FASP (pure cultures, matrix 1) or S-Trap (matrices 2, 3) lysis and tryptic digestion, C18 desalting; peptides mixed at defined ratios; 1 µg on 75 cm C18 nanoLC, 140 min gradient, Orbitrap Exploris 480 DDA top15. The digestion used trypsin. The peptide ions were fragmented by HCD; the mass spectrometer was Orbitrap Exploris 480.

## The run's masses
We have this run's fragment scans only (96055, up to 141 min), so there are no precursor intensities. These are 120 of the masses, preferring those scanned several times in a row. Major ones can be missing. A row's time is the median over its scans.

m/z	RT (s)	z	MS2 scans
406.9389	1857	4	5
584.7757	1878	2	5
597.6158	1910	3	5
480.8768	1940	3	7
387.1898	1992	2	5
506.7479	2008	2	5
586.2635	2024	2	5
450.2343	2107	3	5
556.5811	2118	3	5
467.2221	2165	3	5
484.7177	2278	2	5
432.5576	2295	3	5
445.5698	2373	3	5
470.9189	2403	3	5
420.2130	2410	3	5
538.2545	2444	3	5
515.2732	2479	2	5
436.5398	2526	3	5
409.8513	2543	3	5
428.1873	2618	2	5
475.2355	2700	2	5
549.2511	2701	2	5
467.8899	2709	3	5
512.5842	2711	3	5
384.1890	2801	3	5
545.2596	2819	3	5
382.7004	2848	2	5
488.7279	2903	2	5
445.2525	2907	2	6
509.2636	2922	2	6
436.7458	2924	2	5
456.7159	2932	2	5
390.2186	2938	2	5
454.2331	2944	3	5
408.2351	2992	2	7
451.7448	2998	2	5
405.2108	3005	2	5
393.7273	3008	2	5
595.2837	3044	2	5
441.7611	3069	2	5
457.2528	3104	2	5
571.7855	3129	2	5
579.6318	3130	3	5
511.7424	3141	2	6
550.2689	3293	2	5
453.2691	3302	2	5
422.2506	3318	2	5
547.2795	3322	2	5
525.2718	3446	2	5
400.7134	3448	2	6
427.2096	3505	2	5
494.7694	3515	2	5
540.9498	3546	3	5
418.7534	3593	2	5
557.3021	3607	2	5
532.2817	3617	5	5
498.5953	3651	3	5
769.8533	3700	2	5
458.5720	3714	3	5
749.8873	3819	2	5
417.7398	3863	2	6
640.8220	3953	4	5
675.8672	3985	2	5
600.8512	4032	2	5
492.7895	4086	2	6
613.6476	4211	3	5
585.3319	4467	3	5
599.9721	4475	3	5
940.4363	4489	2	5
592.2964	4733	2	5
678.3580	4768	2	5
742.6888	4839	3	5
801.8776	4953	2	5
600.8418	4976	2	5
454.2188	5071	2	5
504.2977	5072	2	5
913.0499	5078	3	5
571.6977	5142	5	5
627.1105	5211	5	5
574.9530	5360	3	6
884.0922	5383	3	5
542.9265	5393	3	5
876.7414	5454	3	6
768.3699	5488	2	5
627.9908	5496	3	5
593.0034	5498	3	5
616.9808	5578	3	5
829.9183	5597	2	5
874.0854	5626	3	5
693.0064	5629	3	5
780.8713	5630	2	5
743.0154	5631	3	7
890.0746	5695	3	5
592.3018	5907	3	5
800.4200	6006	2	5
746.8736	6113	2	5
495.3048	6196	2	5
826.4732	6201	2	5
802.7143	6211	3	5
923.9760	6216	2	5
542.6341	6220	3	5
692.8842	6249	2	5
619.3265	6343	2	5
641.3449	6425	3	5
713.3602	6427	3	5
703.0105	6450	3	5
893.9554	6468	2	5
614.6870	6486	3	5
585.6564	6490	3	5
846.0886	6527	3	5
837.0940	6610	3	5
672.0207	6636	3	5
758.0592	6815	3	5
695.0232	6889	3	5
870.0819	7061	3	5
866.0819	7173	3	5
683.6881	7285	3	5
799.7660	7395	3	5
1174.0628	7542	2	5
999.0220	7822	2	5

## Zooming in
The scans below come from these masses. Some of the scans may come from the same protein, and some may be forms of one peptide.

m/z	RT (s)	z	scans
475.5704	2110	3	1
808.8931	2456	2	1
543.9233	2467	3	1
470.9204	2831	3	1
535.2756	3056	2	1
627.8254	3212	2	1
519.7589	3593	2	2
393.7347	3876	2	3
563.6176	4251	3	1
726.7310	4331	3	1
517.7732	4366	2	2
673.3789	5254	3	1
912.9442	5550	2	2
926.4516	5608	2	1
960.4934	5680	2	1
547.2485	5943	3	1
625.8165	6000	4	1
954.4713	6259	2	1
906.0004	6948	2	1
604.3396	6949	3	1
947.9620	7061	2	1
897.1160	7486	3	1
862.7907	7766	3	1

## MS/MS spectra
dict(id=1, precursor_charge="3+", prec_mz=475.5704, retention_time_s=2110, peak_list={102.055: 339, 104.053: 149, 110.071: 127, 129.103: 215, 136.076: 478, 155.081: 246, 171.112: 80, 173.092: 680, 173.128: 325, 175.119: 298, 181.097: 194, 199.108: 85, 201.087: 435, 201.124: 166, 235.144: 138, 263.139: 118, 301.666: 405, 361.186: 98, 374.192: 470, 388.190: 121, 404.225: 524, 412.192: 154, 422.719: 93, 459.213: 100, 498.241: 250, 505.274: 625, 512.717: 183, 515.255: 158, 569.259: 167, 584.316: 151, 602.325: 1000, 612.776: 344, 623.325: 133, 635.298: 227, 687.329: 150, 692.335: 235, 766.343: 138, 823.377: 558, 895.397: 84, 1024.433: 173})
Putative peptide: YKRDEMPTGATR - fairly high
Source protein: MocA family oxido-reductase/dehydratase (pRL120108, Q1M4Z5, Rhizobium johnstonii)
Matched peaks:
mz,ion
602.325,y6
173.092,int(AT)
505.274,y5
823.377,b6
404.225,y4
136.076,imm. Y
301.666,y6++
102.055,imm. E
175.119,y1
155.081,int(AT-H2O)
692.335,b5
181.097,int(PT-H2O)
412.192,b6++
584.316,y6-H2O
104.053,imm. M
199.108,int(PT)
171.112,int(PT-CO)

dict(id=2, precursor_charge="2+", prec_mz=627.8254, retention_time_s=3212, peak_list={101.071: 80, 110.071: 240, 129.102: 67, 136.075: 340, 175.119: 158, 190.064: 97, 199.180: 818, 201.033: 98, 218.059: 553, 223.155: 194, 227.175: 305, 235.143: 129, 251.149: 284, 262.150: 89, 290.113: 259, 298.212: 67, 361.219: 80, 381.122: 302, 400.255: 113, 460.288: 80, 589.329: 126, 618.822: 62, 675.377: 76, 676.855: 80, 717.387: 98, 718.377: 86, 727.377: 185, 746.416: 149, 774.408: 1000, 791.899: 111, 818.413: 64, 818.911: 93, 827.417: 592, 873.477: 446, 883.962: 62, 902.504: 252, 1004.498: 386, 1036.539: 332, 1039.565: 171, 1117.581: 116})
Putative peptide: HLSQALDDSLR - fairly high
Source protein: MocA family oxido-reductase/dehydratase (pRL120108, Q1M4Z5, Rhizobium johnstonii)
Matched peaks:
mz,ion
1004.498,y9
251.149,b2
110.071,imm. H
223.155,a2
175.119,y1
1117.581,y10
718.377,y6
101.071,imm. Q
618.822,precursor-H2O++
Probable co-eluting peptide: GC[Carbamidomethyl]YVGQEVVSR [z=2] - b2 218.059, y2 262.150, y3 361.219, b3 381.122, y4 460.288, y5 589.329, y6 717.387, y7 774.408, y8 873.477, y9 1036.539

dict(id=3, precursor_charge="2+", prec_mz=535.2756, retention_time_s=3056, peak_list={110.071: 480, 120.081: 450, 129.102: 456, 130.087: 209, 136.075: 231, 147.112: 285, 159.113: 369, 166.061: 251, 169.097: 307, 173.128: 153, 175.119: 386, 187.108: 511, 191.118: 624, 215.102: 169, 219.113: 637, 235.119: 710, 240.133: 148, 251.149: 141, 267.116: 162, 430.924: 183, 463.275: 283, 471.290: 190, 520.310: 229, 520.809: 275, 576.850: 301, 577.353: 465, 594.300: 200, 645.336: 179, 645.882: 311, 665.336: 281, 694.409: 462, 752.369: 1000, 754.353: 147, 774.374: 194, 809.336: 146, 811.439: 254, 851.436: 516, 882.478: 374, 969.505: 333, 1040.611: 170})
Putative peptide: AFVSAYQQR - fairly high
Source protein: Transcriptional regulator (pRL120447, Q1M417, Rhizobium johnstonii)
Matched peaks:
mz,ion
752.369,y6
219.113,b2
191.118,a2
851.436,y7
120.081,imm. F
175.119,y1
665.336,y5
136.075,imm. Y
594.300,y4

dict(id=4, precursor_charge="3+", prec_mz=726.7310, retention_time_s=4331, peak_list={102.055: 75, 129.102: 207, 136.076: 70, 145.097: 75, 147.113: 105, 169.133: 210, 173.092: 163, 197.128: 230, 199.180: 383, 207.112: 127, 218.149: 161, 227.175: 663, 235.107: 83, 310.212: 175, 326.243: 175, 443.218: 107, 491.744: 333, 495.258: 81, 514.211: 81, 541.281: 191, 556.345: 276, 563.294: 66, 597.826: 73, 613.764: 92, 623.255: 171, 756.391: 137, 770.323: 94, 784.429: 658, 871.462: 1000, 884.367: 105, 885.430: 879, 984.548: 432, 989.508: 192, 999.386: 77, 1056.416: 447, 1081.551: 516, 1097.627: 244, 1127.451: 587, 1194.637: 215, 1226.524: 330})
Putative peptide: TAAKPDTAEPVLLSGGNPQIAK - high
Source protein: YdhG-like domain-containing protein (RL2763, Q1MFM2, Rhizobium johnstonii)
Matched peaks:
mz,ion
871.462,y9
885.430,b9
784.429,y8
1081.551,b11
984.548,y10
491.744,b10++
556.345,y5
1097.627,y11
197.128,int(PV)
1194.637,b12
169.133,int(PV-CO)
129.102,y1-H2O
541.281,b11++
310.212,int(PVL)
173.092,b2
218.149,y2
756.391,b8
443.218,b9++
147.113,y1
514.211,int(PDTAE)
102.055,imm. E
145.097,a2
597.826,b12++
Probable co-eluting peptide: ILVAGDNFGC[Carbamidomethyl]GSSR [z=2] - b2 227.175, b3 326.243, y6 623.255, y7 770.323, y8 884.367, y10 1056.416, y11 1127.451, y12 1226.524

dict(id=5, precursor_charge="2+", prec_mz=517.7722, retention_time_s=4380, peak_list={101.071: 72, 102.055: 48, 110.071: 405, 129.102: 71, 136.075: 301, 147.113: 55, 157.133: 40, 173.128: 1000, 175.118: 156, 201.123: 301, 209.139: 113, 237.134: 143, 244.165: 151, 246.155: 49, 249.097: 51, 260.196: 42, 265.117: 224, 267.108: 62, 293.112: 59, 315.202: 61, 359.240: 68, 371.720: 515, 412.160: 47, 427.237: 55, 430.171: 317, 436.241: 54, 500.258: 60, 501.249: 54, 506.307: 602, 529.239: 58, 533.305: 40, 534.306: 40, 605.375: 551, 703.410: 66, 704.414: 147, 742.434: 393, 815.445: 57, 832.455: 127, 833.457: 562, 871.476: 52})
Putative peptide: LHDYFIAR - medium
Source protein: Lactate dehydrogenase (GR257_38790, A0A7K3VU84, Rhizobium leguminosarum), if the peptide is right
Matched peaks:
mz,ion
506.307,y4
110.071,imm. H
136.075,imm. Y
175.118,y1
359.240,y3
529.239,b4
246.155,y2
Probable co-eluting peptide: TVEGLAFAPK [z=2] - y1 147.113, b2 201.123, y2 244.165, y3 315.202, y5 533.305, y7 703.410, y8 832.455

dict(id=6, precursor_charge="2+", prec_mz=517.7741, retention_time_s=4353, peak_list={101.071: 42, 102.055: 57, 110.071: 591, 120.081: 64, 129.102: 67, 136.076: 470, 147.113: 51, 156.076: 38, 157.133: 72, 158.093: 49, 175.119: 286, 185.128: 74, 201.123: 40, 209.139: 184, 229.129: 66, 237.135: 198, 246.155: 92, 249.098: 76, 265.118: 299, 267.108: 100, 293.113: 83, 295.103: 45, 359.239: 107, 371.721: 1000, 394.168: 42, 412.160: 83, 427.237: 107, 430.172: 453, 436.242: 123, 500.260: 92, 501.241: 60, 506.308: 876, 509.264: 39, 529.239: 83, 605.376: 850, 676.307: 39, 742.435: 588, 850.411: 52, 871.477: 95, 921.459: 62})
Putative peptide: LHDYFIAR - fairly high
Source protein: Lactate dehydrogenase (GR257_38790, A0A7K3VU84, Rhizobium leguminosarum)
Matched peaks:
mz,ion
506.308,y4
110.071,imm. H
136.076,imm. Y
175.119,y1
359.239,y3
246.155,y2
529.239,b4
229.129,y2-NH3
120.081,imm. F
921.459,y7
501.241,a4
158.093,y1-NH3
509.264,precursor-NH3++
676.307,b5

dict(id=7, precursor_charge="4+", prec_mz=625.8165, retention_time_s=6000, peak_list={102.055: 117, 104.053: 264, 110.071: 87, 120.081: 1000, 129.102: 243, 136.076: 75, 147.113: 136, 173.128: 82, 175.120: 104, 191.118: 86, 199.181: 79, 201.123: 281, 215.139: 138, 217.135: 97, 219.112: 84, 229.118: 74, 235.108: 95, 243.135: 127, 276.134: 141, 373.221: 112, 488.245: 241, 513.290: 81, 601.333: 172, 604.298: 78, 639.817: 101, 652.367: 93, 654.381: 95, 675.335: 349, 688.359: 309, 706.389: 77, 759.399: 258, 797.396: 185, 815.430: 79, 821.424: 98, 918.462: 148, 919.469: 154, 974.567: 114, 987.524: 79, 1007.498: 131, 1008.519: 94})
Putative peptide: MRPDVAEGHITAAPFFASLDTPR selected as M+1 - fairly high
Source protein: Transcriptional regulator (pRL120447, Q1M417, Rhizobium johnstonii)
Matched peaks:
mz,ion
120.081,imm. F
675.335,b13++
688.359,y6
201.123,int(SL)
104.053,imm. M
759.399,y7
488.245,y4
797.396,b15++
601.333,y5
215.139,int(IT)
102.055,imm. E
373.221,y3
175.120,y1
639.817,b12++
110.071,imm. H
191.118,int(FA-CO)
219.112,int(FA)
173.128,int(SL-CO)
604.298,b11++
229.118,int(LD)

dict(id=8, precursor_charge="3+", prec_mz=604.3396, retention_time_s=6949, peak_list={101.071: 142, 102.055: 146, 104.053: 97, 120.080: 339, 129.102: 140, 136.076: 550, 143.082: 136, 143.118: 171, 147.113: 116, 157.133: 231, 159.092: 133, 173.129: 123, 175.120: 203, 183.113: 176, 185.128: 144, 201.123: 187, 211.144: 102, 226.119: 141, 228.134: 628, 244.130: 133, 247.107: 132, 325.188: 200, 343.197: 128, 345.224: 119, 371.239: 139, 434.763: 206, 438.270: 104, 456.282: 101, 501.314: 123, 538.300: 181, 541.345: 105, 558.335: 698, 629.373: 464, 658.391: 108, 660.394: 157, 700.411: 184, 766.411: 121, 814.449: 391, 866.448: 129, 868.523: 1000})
Putative peptide: AATVLAIDEINAAGGVLGR - high
Source protein: Transcriptional regulator (pRL120447, Q1M417, Rhizobium johnstonii)
Matched peaks:
mz,ion
558.335,y6
629.373,y7
814.449,y9
175.120,y1
325.188,b4-H2O
700.411,y8
102.055,imm. E
226.119,b3-H2O
143.082,b2
244.130,b3
343.197,b4
501.314,y5
345.224,y3
438.270,b5-H2O
456.282,b5

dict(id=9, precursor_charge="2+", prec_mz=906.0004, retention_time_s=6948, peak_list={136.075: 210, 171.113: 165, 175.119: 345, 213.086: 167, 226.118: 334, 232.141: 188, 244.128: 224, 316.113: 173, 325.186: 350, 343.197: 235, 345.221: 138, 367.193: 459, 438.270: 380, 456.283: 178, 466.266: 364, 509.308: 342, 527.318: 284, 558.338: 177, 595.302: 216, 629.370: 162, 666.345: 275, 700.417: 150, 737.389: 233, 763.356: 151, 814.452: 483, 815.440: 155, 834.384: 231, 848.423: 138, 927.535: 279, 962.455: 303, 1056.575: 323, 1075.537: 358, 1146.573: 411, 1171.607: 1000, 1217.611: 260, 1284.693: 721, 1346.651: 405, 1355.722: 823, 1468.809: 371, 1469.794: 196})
The same neutral mass as scan 8, in a different charge state and at about the same time. Shared peaks include that scan's b4, b5, y1, y3, y6, y7, y8 and y9.
Putative peptide: AATVLAIDEINAAGGVLGR - high
Source protein: Transcriptional regulator (pRL120447, Q1M417, Rhizobium johnstonii)
Matched peaks:
mz,ion
1171.607,y12
1355.722,y14
1284.693,y13
814.452,y9
438.270,b5-H2O
1468.809,y15
325.186,b4-H2O
175.119,y1
509.308,b6-H2O
226.118,b3-H2O
1056.575,y11
527.318,b6
927.535,y10
343.197,b4
244.128,b3
232.141,y2
456.283,b5
558.338,y6
171.113,int(LG)
629.370,y7
700.417,y8
345.221,y3

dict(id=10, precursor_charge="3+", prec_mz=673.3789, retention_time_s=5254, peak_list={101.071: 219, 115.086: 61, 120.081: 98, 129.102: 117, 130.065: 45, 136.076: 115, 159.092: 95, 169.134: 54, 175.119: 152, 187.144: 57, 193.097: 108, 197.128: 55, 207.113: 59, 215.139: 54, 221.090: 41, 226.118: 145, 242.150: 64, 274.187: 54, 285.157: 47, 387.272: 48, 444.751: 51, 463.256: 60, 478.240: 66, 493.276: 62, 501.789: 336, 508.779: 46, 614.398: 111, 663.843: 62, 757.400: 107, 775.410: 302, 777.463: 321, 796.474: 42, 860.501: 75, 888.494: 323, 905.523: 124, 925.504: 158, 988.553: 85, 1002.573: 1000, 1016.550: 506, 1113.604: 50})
Putative peptide: GYTRPVTLQPQYNLLVR - high
Source protein: MocA family oxido-reductase/dehydratase (pRL120108, Q1M4Z5, Rhizobium johnstonii)
Matched peaks:
mz,ion
1002.573,y8
1016.550,b9
501.789,y8++
888.494,b8
777.463,y6
775.410,b7
101.071,imm. Q
175.119,y1
226.118,int(QP)
905.523,y7
136.076,imm. Y
614.398,y5
193.097,a2
757.400,b7-H2O
988.553,a9
860.501,a8
478.240,b4
242.150,int(LQ)
493.276,y8-NH3++
187.144,int(TL-CO)
197.128,int(PV)
274.187,y2
169.134,int(PV-CO)
215.139,int(TL)
444.751,b8++
1113.604,b10
387.272,y3
508.779,b9++
221.090,b2

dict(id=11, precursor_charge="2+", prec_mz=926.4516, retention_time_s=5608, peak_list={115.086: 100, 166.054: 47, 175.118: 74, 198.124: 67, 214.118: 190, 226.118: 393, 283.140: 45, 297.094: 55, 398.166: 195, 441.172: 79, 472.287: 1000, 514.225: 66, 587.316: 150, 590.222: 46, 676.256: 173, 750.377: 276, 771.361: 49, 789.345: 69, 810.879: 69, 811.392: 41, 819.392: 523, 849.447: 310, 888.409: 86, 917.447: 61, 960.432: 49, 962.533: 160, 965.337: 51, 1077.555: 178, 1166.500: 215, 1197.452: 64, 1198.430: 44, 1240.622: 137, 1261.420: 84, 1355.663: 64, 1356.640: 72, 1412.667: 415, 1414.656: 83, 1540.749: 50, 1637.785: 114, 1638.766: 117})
Putative peptide: VNPQGDYDIVYDPSLR selected as M+1 - high
Source protein: Transcriptional regulator (pRL120447, Q1M417, Rhizobium johnstonii)
Matched peaks:
mz,ion
472.287,y4
819.392,y14++
1412.667,y12
226.118,int(PQ)
849.447,y7
750.377,y6
398.166,int(PQGD)
214.118,b2
1077.555,y9
676.256,int(PQGDYD)
962.533,y8
587.316,y5
1240.622,y10
1637.785,y14
175.118,y1
810.879,y14-NH3++
198.124,int(PQ-CO)
1355.663,y11
917.447,precursor-NH3++
283.140,int(PQG)

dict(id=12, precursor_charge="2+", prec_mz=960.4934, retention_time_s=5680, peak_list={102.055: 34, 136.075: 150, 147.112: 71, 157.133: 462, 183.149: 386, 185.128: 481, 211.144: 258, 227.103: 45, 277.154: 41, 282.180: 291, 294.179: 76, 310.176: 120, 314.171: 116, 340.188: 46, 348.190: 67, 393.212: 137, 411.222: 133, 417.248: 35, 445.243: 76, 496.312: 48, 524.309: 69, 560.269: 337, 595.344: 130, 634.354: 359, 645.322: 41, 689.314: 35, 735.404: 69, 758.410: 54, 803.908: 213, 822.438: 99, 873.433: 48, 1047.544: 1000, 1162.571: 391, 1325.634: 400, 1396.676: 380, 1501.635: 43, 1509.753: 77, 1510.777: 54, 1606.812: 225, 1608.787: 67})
Putative peptide: AIEPIAYDPQSTPNLYK - high
Source protein: Transcriptional regulator (pRL120447, Q1M417, Rhizobium johnstonii)
Matched peaks:
mz,ion
1047.544,y9
185.128,b2
157.133,a2
1325.634,y11
1162.571,y10
183.149,int(PI-CO)
1396.676,y12
634.354,y5
560.269,int(PIAYD)
282.180,int(PIA)
211.144,int(PI)
1606.812,y14
803.908,y14++
136.075,imm. Y
393.212,b4-H2O
411.222,b4
595.344,b6
310.176,y2
314.171,b3
822.438,y7
1509.753,y13
445.243,int(PIAY)
147.112,y1
735.404,y6
524.309,b5
348.190,int(IAY)
758.410,b7
496.312,a5
873.433,b8
340.188,int(IEP)
227.103,int(EP)
277.154,int(LY)
102.055,imm. E

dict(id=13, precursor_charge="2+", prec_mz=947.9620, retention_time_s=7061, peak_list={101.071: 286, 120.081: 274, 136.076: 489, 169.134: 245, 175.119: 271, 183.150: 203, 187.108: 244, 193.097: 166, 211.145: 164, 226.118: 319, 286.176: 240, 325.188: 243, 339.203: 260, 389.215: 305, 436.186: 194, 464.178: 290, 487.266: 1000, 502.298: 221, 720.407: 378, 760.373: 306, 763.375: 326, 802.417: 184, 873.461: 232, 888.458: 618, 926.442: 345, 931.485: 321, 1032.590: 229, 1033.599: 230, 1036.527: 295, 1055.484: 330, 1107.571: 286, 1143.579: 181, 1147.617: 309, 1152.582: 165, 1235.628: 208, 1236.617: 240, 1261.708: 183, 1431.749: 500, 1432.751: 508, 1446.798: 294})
Putative peptide: GYGDAPVQAYIAAMPGWK - fairly high
Source protein: YdhG-like domain-containing protein (RL2763, Q1MFM2, Rhizobium johnstonii)
Matched peaks:
mz,ion
487.266,y4
1432.751,y13 13C
1431.749,y13
136.076,imm. Y
760.373,y7
1036.527,y9
464.178,b5
1107.571,y10
101.071,imm. Q
325.188,int(PVQ)
873.461,y8
1235.628,y11
436.186,a5
193.097,a2

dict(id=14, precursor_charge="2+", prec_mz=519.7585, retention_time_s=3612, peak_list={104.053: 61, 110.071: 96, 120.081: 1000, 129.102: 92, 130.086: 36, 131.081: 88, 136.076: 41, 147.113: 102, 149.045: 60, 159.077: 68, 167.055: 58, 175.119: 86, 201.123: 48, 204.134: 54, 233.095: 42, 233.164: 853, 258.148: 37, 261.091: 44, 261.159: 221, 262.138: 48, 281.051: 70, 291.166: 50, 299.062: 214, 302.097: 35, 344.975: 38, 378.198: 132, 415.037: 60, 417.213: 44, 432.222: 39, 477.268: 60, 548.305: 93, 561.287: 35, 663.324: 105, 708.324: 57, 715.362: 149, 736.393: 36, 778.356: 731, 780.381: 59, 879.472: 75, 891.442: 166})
Putative peptide: FLDDAVSSGK - high
Source protein: MocA family oxido-reductase/dehydratase (pRL120108, Q1M4Z5, Rhizobium johnstonii)
Matched peaks:
mz,ion
120.081,imm. F
233.164,a2
778.356,y8
261.159,b2
891.442,y9
378.198,y4
663.324,y7
147.113,y1
548.305,y6
129.102,y1-H2O
477.268,y5
204.134,y2
291.166,y3
130.086,y1-NH3
302.097,int(DDA)

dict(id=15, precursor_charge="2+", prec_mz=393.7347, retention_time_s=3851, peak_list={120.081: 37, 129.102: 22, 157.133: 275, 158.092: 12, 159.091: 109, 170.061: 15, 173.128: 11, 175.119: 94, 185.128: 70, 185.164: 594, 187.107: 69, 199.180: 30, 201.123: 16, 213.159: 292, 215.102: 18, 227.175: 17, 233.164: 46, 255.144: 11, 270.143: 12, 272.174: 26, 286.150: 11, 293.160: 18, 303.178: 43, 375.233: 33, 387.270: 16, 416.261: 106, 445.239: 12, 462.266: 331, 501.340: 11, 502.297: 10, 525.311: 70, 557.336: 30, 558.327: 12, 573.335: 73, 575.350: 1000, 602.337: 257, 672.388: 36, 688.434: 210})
Putative peptide: LAWLAGR - low
Source protein: Glutathione S-transferase (GGE66_001938, A0A7W9ZR80, Rhizobium leguminosarum), if the peptide is right
Matched peaks:
mz,ion
157.133,a2
602.337,y5
159.091,imm. W
416.261,y4
175.119,y1
185.128,b2
303.178,y3
293.160,y5-NH3++
158.092,y1-NH3
286.150,y3-NH3

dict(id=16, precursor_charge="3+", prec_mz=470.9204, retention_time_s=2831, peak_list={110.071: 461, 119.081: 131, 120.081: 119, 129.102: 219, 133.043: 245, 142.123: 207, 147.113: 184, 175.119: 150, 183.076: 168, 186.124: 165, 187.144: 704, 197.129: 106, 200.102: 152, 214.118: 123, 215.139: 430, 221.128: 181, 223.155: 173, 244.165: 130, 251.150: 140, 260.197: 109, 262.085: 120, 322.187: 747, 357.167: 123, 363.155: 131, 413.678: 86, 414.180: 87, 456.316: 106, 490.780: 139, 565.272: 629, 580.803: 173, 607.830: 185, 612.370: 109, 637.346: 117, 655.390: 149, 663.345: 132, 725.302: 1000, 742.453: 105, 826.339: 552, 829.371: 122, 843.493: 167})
Putative peptide: HLSQALDDSLRR - fairly high
Source protein: MocA family oxido-reductase/dehydratase (pRL120108, Q1M4Z5, Rhizobium johnstonii)
Matched peaks:
mz,ion
110.071,imm. H
223.155,a2
580.803,y10++
175.119,y1
251.150,b2
637.346,y11++

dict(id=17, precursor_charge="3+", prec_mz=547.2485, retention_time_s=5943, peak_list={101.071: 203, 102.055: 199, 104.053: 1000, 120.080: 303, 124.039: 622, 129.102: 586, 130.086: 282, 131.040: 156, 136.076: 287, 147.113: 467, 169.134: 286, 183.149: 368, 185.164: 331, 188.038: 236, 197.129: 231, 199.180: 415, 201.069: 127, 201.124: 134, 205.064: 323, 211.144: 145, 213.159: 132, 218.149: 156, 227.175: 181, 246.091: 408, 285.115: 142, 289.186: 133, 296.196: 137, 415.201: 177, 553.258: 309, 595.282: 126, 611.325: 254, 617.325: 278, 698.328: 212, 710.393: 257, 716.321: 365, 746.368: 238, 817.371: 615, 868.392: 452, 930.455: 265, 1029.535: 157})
Putative peptide: unknown
Some peaks fit a peptide that may have been co-isolated: GM[Oxidation]PIPVVITYYQDK [z=3] - y1 147.113, b2 205.064, b4 415.201, y4 553.258, b6 611.325, b7 710.393, y5 716.321, y6 817.371, y7 930.455

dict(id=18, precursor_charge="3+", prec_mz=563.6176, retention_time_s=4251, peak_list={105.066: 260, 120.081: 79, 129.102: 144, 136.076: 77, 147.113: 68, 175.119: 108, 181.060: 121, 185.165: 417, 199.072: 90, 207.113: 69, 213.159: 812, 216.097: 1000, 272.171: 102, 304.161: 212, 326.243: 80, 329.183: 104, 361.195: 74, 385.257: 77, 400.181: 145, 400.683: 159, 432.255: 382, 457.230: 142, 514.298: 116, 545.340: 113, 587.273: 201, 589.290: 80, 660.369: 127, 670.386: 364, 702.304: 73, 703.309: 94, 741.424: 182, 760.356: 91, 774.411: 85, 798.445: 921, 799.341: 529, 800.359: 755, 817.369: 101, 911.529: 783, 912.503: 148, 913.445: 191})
Putative peptide: GRFPMGNGPNDIGLSR selected as M+1 - high
Source protein: MocA family oxido-reductase/dehydratase (pRL120108, Q1M4Z5, Rhizobium johnstonii)
Matched peaks:
mz,ion
800.359,b8-NH3
432.255,y4
400.683,b8-NH3++
400.181,b8-H2O++
660.369,y6
545.340,y5
175.119,y1
817.369,b8
760.356,b7
774.411,y7
589.290,b5
120.081,imm. F
361.195,b3

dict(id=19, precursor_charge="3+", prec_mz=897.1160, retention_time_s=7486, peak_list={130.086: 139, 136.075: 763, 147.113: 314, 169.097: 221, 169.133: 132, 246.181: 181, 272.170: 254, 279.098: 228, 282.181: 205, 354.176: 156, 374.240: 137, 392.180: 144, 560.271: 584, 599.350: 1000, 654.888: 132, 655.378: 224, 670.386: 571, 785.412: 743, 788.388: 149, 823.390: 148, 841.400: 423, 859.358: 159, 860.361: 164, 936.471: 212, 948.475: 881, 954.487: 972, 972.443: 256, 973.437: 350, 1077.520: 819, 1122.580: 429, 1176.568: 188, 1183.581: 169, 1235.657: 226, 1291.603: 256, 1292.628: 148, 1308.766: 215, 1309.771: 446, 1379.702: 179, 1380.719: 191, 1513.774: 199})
Putative peptide: AGGDGLEQLLPALYDVEYDAPQGAVK - high
Source protein: Transcriptional regulator (pRL120447, Q1M417, Rhizobium johnstonii)
Matched peaks:
mz,ion
599.350,y6
954.487,b10
948.475,y9
1077.520,y10
136.075,imm. Y
785.412,y8
560.271,int(PALYD)
670.386,y7
1122.580,b12
841.400,b9
147.113,y1
1291.603,y12
279.098,int(YD)
1235.657,b13
169.097,int(PA)
936.471,b10-H2O
282.181,int(LPA)
1380.719,b14-H2O
246.181,y2
354.176,int(APQG)
823.390,b9-H2O
392.180,int(LYD)
130.086,y1-NH3
374.240,y4

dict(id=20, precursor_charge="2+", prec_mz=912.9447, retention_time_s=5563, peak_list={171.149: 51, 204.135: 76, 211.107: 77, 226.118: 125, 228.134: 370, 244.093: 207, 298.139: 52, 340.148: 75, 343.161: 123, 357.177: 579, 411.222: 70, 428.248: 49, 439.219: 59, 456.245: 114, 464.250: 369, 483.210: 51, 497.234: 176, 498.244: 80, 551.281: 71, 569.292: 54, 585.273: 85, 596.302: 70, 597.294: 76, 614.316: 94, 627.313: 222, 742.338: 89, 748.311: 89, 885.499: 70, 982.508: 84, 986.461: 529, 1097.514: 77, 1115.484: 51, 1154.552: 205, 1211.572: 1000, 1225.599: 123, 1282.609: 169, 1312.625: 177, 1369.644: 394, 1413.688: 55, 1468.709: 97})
Putative peptide: LNEVSAPQPFDYPYGK - high
Source protein: MocA family oxido-reductase/dehydratase (pRL120108, Q1M4Z5, Rhizobium johnstonii)
Matched peaks:
mz,ion
1211.572,y10
357.177,b3
986.461,y8
1369.644,y12
228.134,b2
464.250,y4
627.313,y5
244.093,int(NE)
1282.609,y11
226.118,int(PQ)
343.161,int(NEV)
456.245,b4
1468.709,y13
614.316,b6
742.338,y6
211.107,b2-NH3
204.135,y2
340.148,b3-NH3
596.302,b6-H2O
439.219,b4-NH3
428.248,a4

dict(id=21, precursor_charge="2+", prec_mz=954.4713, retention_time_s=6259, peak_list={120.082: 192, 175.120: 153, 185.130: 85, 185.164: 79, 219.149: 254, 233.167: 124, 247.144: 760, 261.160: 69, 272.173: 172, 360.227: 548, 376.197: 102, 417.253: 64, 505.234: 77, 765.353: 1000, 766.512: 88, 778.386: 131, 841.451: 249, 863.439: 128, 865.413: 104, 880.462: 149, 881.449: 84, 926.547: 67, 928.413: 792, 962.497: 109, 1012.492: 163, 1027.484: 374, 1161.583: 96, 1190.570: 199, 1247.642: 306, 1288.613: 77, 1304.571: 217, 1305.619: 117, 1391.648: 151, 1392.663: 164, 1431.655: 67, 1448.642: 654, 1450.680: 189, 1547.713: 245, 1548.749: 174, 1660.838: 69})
Putative peptide: VFLVGSNYVYPYESNR selected as M+1 - high
Source protein: Transcriptional regulator (pRL120447, Q1M417, Rhizobium johnstonii)
Matched peaks:
mz,ion
765.353,y6
928.413,y7
247.144,b2
1448.642,y12
360.227,b3
1027.484,y8
219.149,a2
1547.713,y13
1304.571,y10
1190.570,y9
120.082,imm. F
1392.663,y11 13C
175.120,y1
1391.648,y11
880.462,b8
863.439,b8-NH3
233.167,int(FL-CO)
962.497,b9-NH3
376.197,y3
505.234,y4
261.160,int(FL)
417.253,int(FLVG)

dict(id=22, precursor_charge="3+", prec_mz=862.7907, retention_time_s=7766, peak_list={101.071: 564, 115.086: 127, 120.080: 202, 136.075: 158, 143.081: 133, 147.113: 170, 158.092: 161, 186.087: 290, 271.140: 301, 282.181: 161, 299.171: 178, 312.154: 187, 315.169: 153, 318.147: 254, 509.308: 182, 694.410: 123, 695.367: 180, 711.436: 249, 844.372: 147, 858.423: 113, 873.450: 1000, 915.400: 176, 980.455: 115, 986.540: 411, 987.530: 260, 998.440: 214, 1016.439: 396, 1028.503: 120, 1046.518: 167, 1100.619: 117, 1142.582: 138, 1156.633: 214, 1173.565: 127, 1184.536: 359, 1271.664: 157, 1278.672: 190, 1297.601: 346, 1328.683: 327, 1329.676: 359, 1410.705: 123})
Putative peptide: AAQPDVIYSTIVGDGIIPFYTAFK - high
Source protein: Transcriptional regulator (pRL120447, Q1M417, Rhizobium johnstonii)
Matched peaks:
mz,ion
873.450,y7
101.071,imm. Q
986.540,y8
1329.676,y12 13C
1328.683,y12
271.140,b3
1156.633,y10
120.080,imm. F
312.154,int(PDV)
695.367,b7
147.113,y1
1046.518,b10
136.075,imm. Y
1271.664,y11
315.169,y5++
1142.582,b11-NH3
143.081,b2
115.086,a2
1410.705,y13-NH3
1028.503,b10-H2O
858.423,b8

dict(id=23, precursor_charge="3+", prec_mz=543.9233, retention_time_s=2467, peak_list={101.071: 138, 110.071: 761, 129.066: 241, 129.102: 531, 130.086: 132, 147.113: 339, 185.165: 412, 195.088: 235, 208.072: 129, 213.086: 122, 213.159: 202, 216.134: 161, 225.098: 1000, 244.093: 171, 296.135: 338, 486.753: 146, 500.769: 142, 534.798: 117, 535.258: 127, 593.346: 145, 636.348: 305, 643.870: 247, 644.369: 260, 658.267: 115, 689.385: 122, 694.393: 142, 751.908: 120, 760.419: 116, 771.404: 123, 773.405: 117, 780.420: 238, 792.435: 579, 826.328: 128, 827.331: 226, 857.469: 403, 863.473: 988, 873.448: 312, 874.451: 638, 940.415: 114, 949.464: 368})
Putative peptide: no reliable match

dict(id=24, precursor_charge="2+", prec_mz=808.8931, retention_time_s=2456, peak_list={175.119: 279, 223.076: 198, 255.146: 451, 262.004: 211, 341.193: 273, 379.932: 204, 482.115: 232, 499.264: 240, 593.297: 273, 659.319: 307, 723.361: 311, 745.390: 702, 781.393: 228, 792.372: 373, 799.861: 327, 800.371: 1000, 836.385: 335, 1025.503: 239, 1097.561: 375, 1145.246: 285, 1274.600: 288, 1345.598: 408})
Putative peptide: LGENPNRGGESYAPR - fairly high
Source protein: MocA family oxido-reductase/dehydratase (pRL120108, Q1M4Z5, Rhizobium johnstonii)
Matched peaks:
mz,ion
800.371,precursor-NH3++
255.146,y2-NH3
1345.598,b13
836.385,y8
659.319,y12++
1274.600,b12
175.119,y1
593.297,y5
781.393,b7

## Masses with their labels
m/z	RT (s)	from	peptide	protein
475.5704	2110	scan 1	YKRDEMPTGATR	MocA family oxido-reductase/dehydratase (Q1M4Z5)
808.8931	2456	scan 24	LGENPNRGGESYAPR	MocA family oxido-reductase/dehydratase (Q1M4Z5)
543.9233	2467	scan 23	unassigned	-
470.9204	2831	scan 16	HLSQALDDSLRR	MocA family oxido-reductase/dehydratase (Q1M4Z5)
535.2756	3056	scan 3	AFVSAYQQR	Transcriptional regulator (Q1M417)
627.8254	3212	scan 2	HLSQALDDSLR	MocA family oxido-reductase/dehydratase (Q1M4Z5)
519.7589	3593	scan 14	FLDDAVSSGK	MocA family oxido-reductase/dehydratase (Q1M4Z5)
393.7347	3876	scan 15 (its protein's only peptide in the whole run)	LAWLAGR (uncertain)	Glutathione S-transferase (A0A7W9ZR80), if the peptide is right (rests on one peptide)
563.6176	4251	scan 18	GRFPMGNGPNDIGLSR selected as M+1	MocA family oxido-reductase/dehydratase (Q1M4Z5)
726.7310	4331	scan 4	TAAKPDTAEPVLLSGGNPQIAK	YdhG-like domain-containing protein (Q1MFM2)
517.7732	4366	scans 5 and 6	LHDYFIAR	Lactate dehydrogenase (A0A7K3VU84)
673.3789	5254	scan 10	GYTRPVTLQPQYNLLVR	MocA family oxido-reductase/dehydratase (Q1M4Z5)
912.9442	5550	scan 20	LNEVSAPQPFDYPYGK	MocA family oxido-reductase/dehydratase (Q1M4Z5)
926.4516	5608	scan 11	VNPQGDYDIVYDPSLR selected as M+1	Transcriptional regulator (Q1M417)
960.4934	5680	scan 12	AIEPIAYDPQSTPNLYK	Transcriptional regulator (Q1M417)
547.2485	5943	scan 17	unassigned	-
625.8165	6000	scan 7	MRPDVAEGHITAAPFFASLDTPR selected as M+1	Transcriptional regulator (Q1M417)
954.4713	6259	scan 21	VFLVGSNYVYPYESNR selected as M+1	Transcriptional regulator (Q1M417)
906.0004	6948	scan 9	AATVLAIDEINAAGGVLGR	Transcriptional regulator (Q1M417)
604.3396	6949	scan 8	AATVLAIDEINAAGGVLGR	Transcriptional regulator (Q1M417)
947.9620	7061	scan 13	GYGDAPVQAYIAAMPGWK	YdhG-like domain-containing protein (Q1MFM2)
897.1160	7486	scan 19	AGGDGLEQLLPALYDVEYDAPQGAVK	Transcriptional regulator (Q1M417)
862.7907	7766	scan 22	AAQPDVIYSTIVGDGIIPFYTAFK	Transcriptional regulator (Q1M417)

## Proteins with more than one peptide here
- Scans 1, 2, 10, 14, 16, 18, 20 and 24: 8 peptides of MocA family oxido-reductase/dehydratase (pRL120108, Q1M4Z5, Rhizobium johnstonii). These scans cover residues 84-99, 101-112, 138-147, 172-188, 220-246 and 316-331 of its 345 residues.
- Scans 3, 7, 8, 9, 11, 12, 19, 21 and 22: 8 peptides of Transcriptional regulator (pRL120447, Q1M417, Rhizobium johnstonii). These scans cover residues 28-63, 142-157, 194-217, 241-263, 266-274, 302-327 and 344-359 of its 383 residues.
- Scans 4 and 13: 2 peptides of YdhG-like domain-containing protein (RL2763, Q1MFM2, Rhizobium johnstonii). These scans cover residues 16-55 of its 156 residues.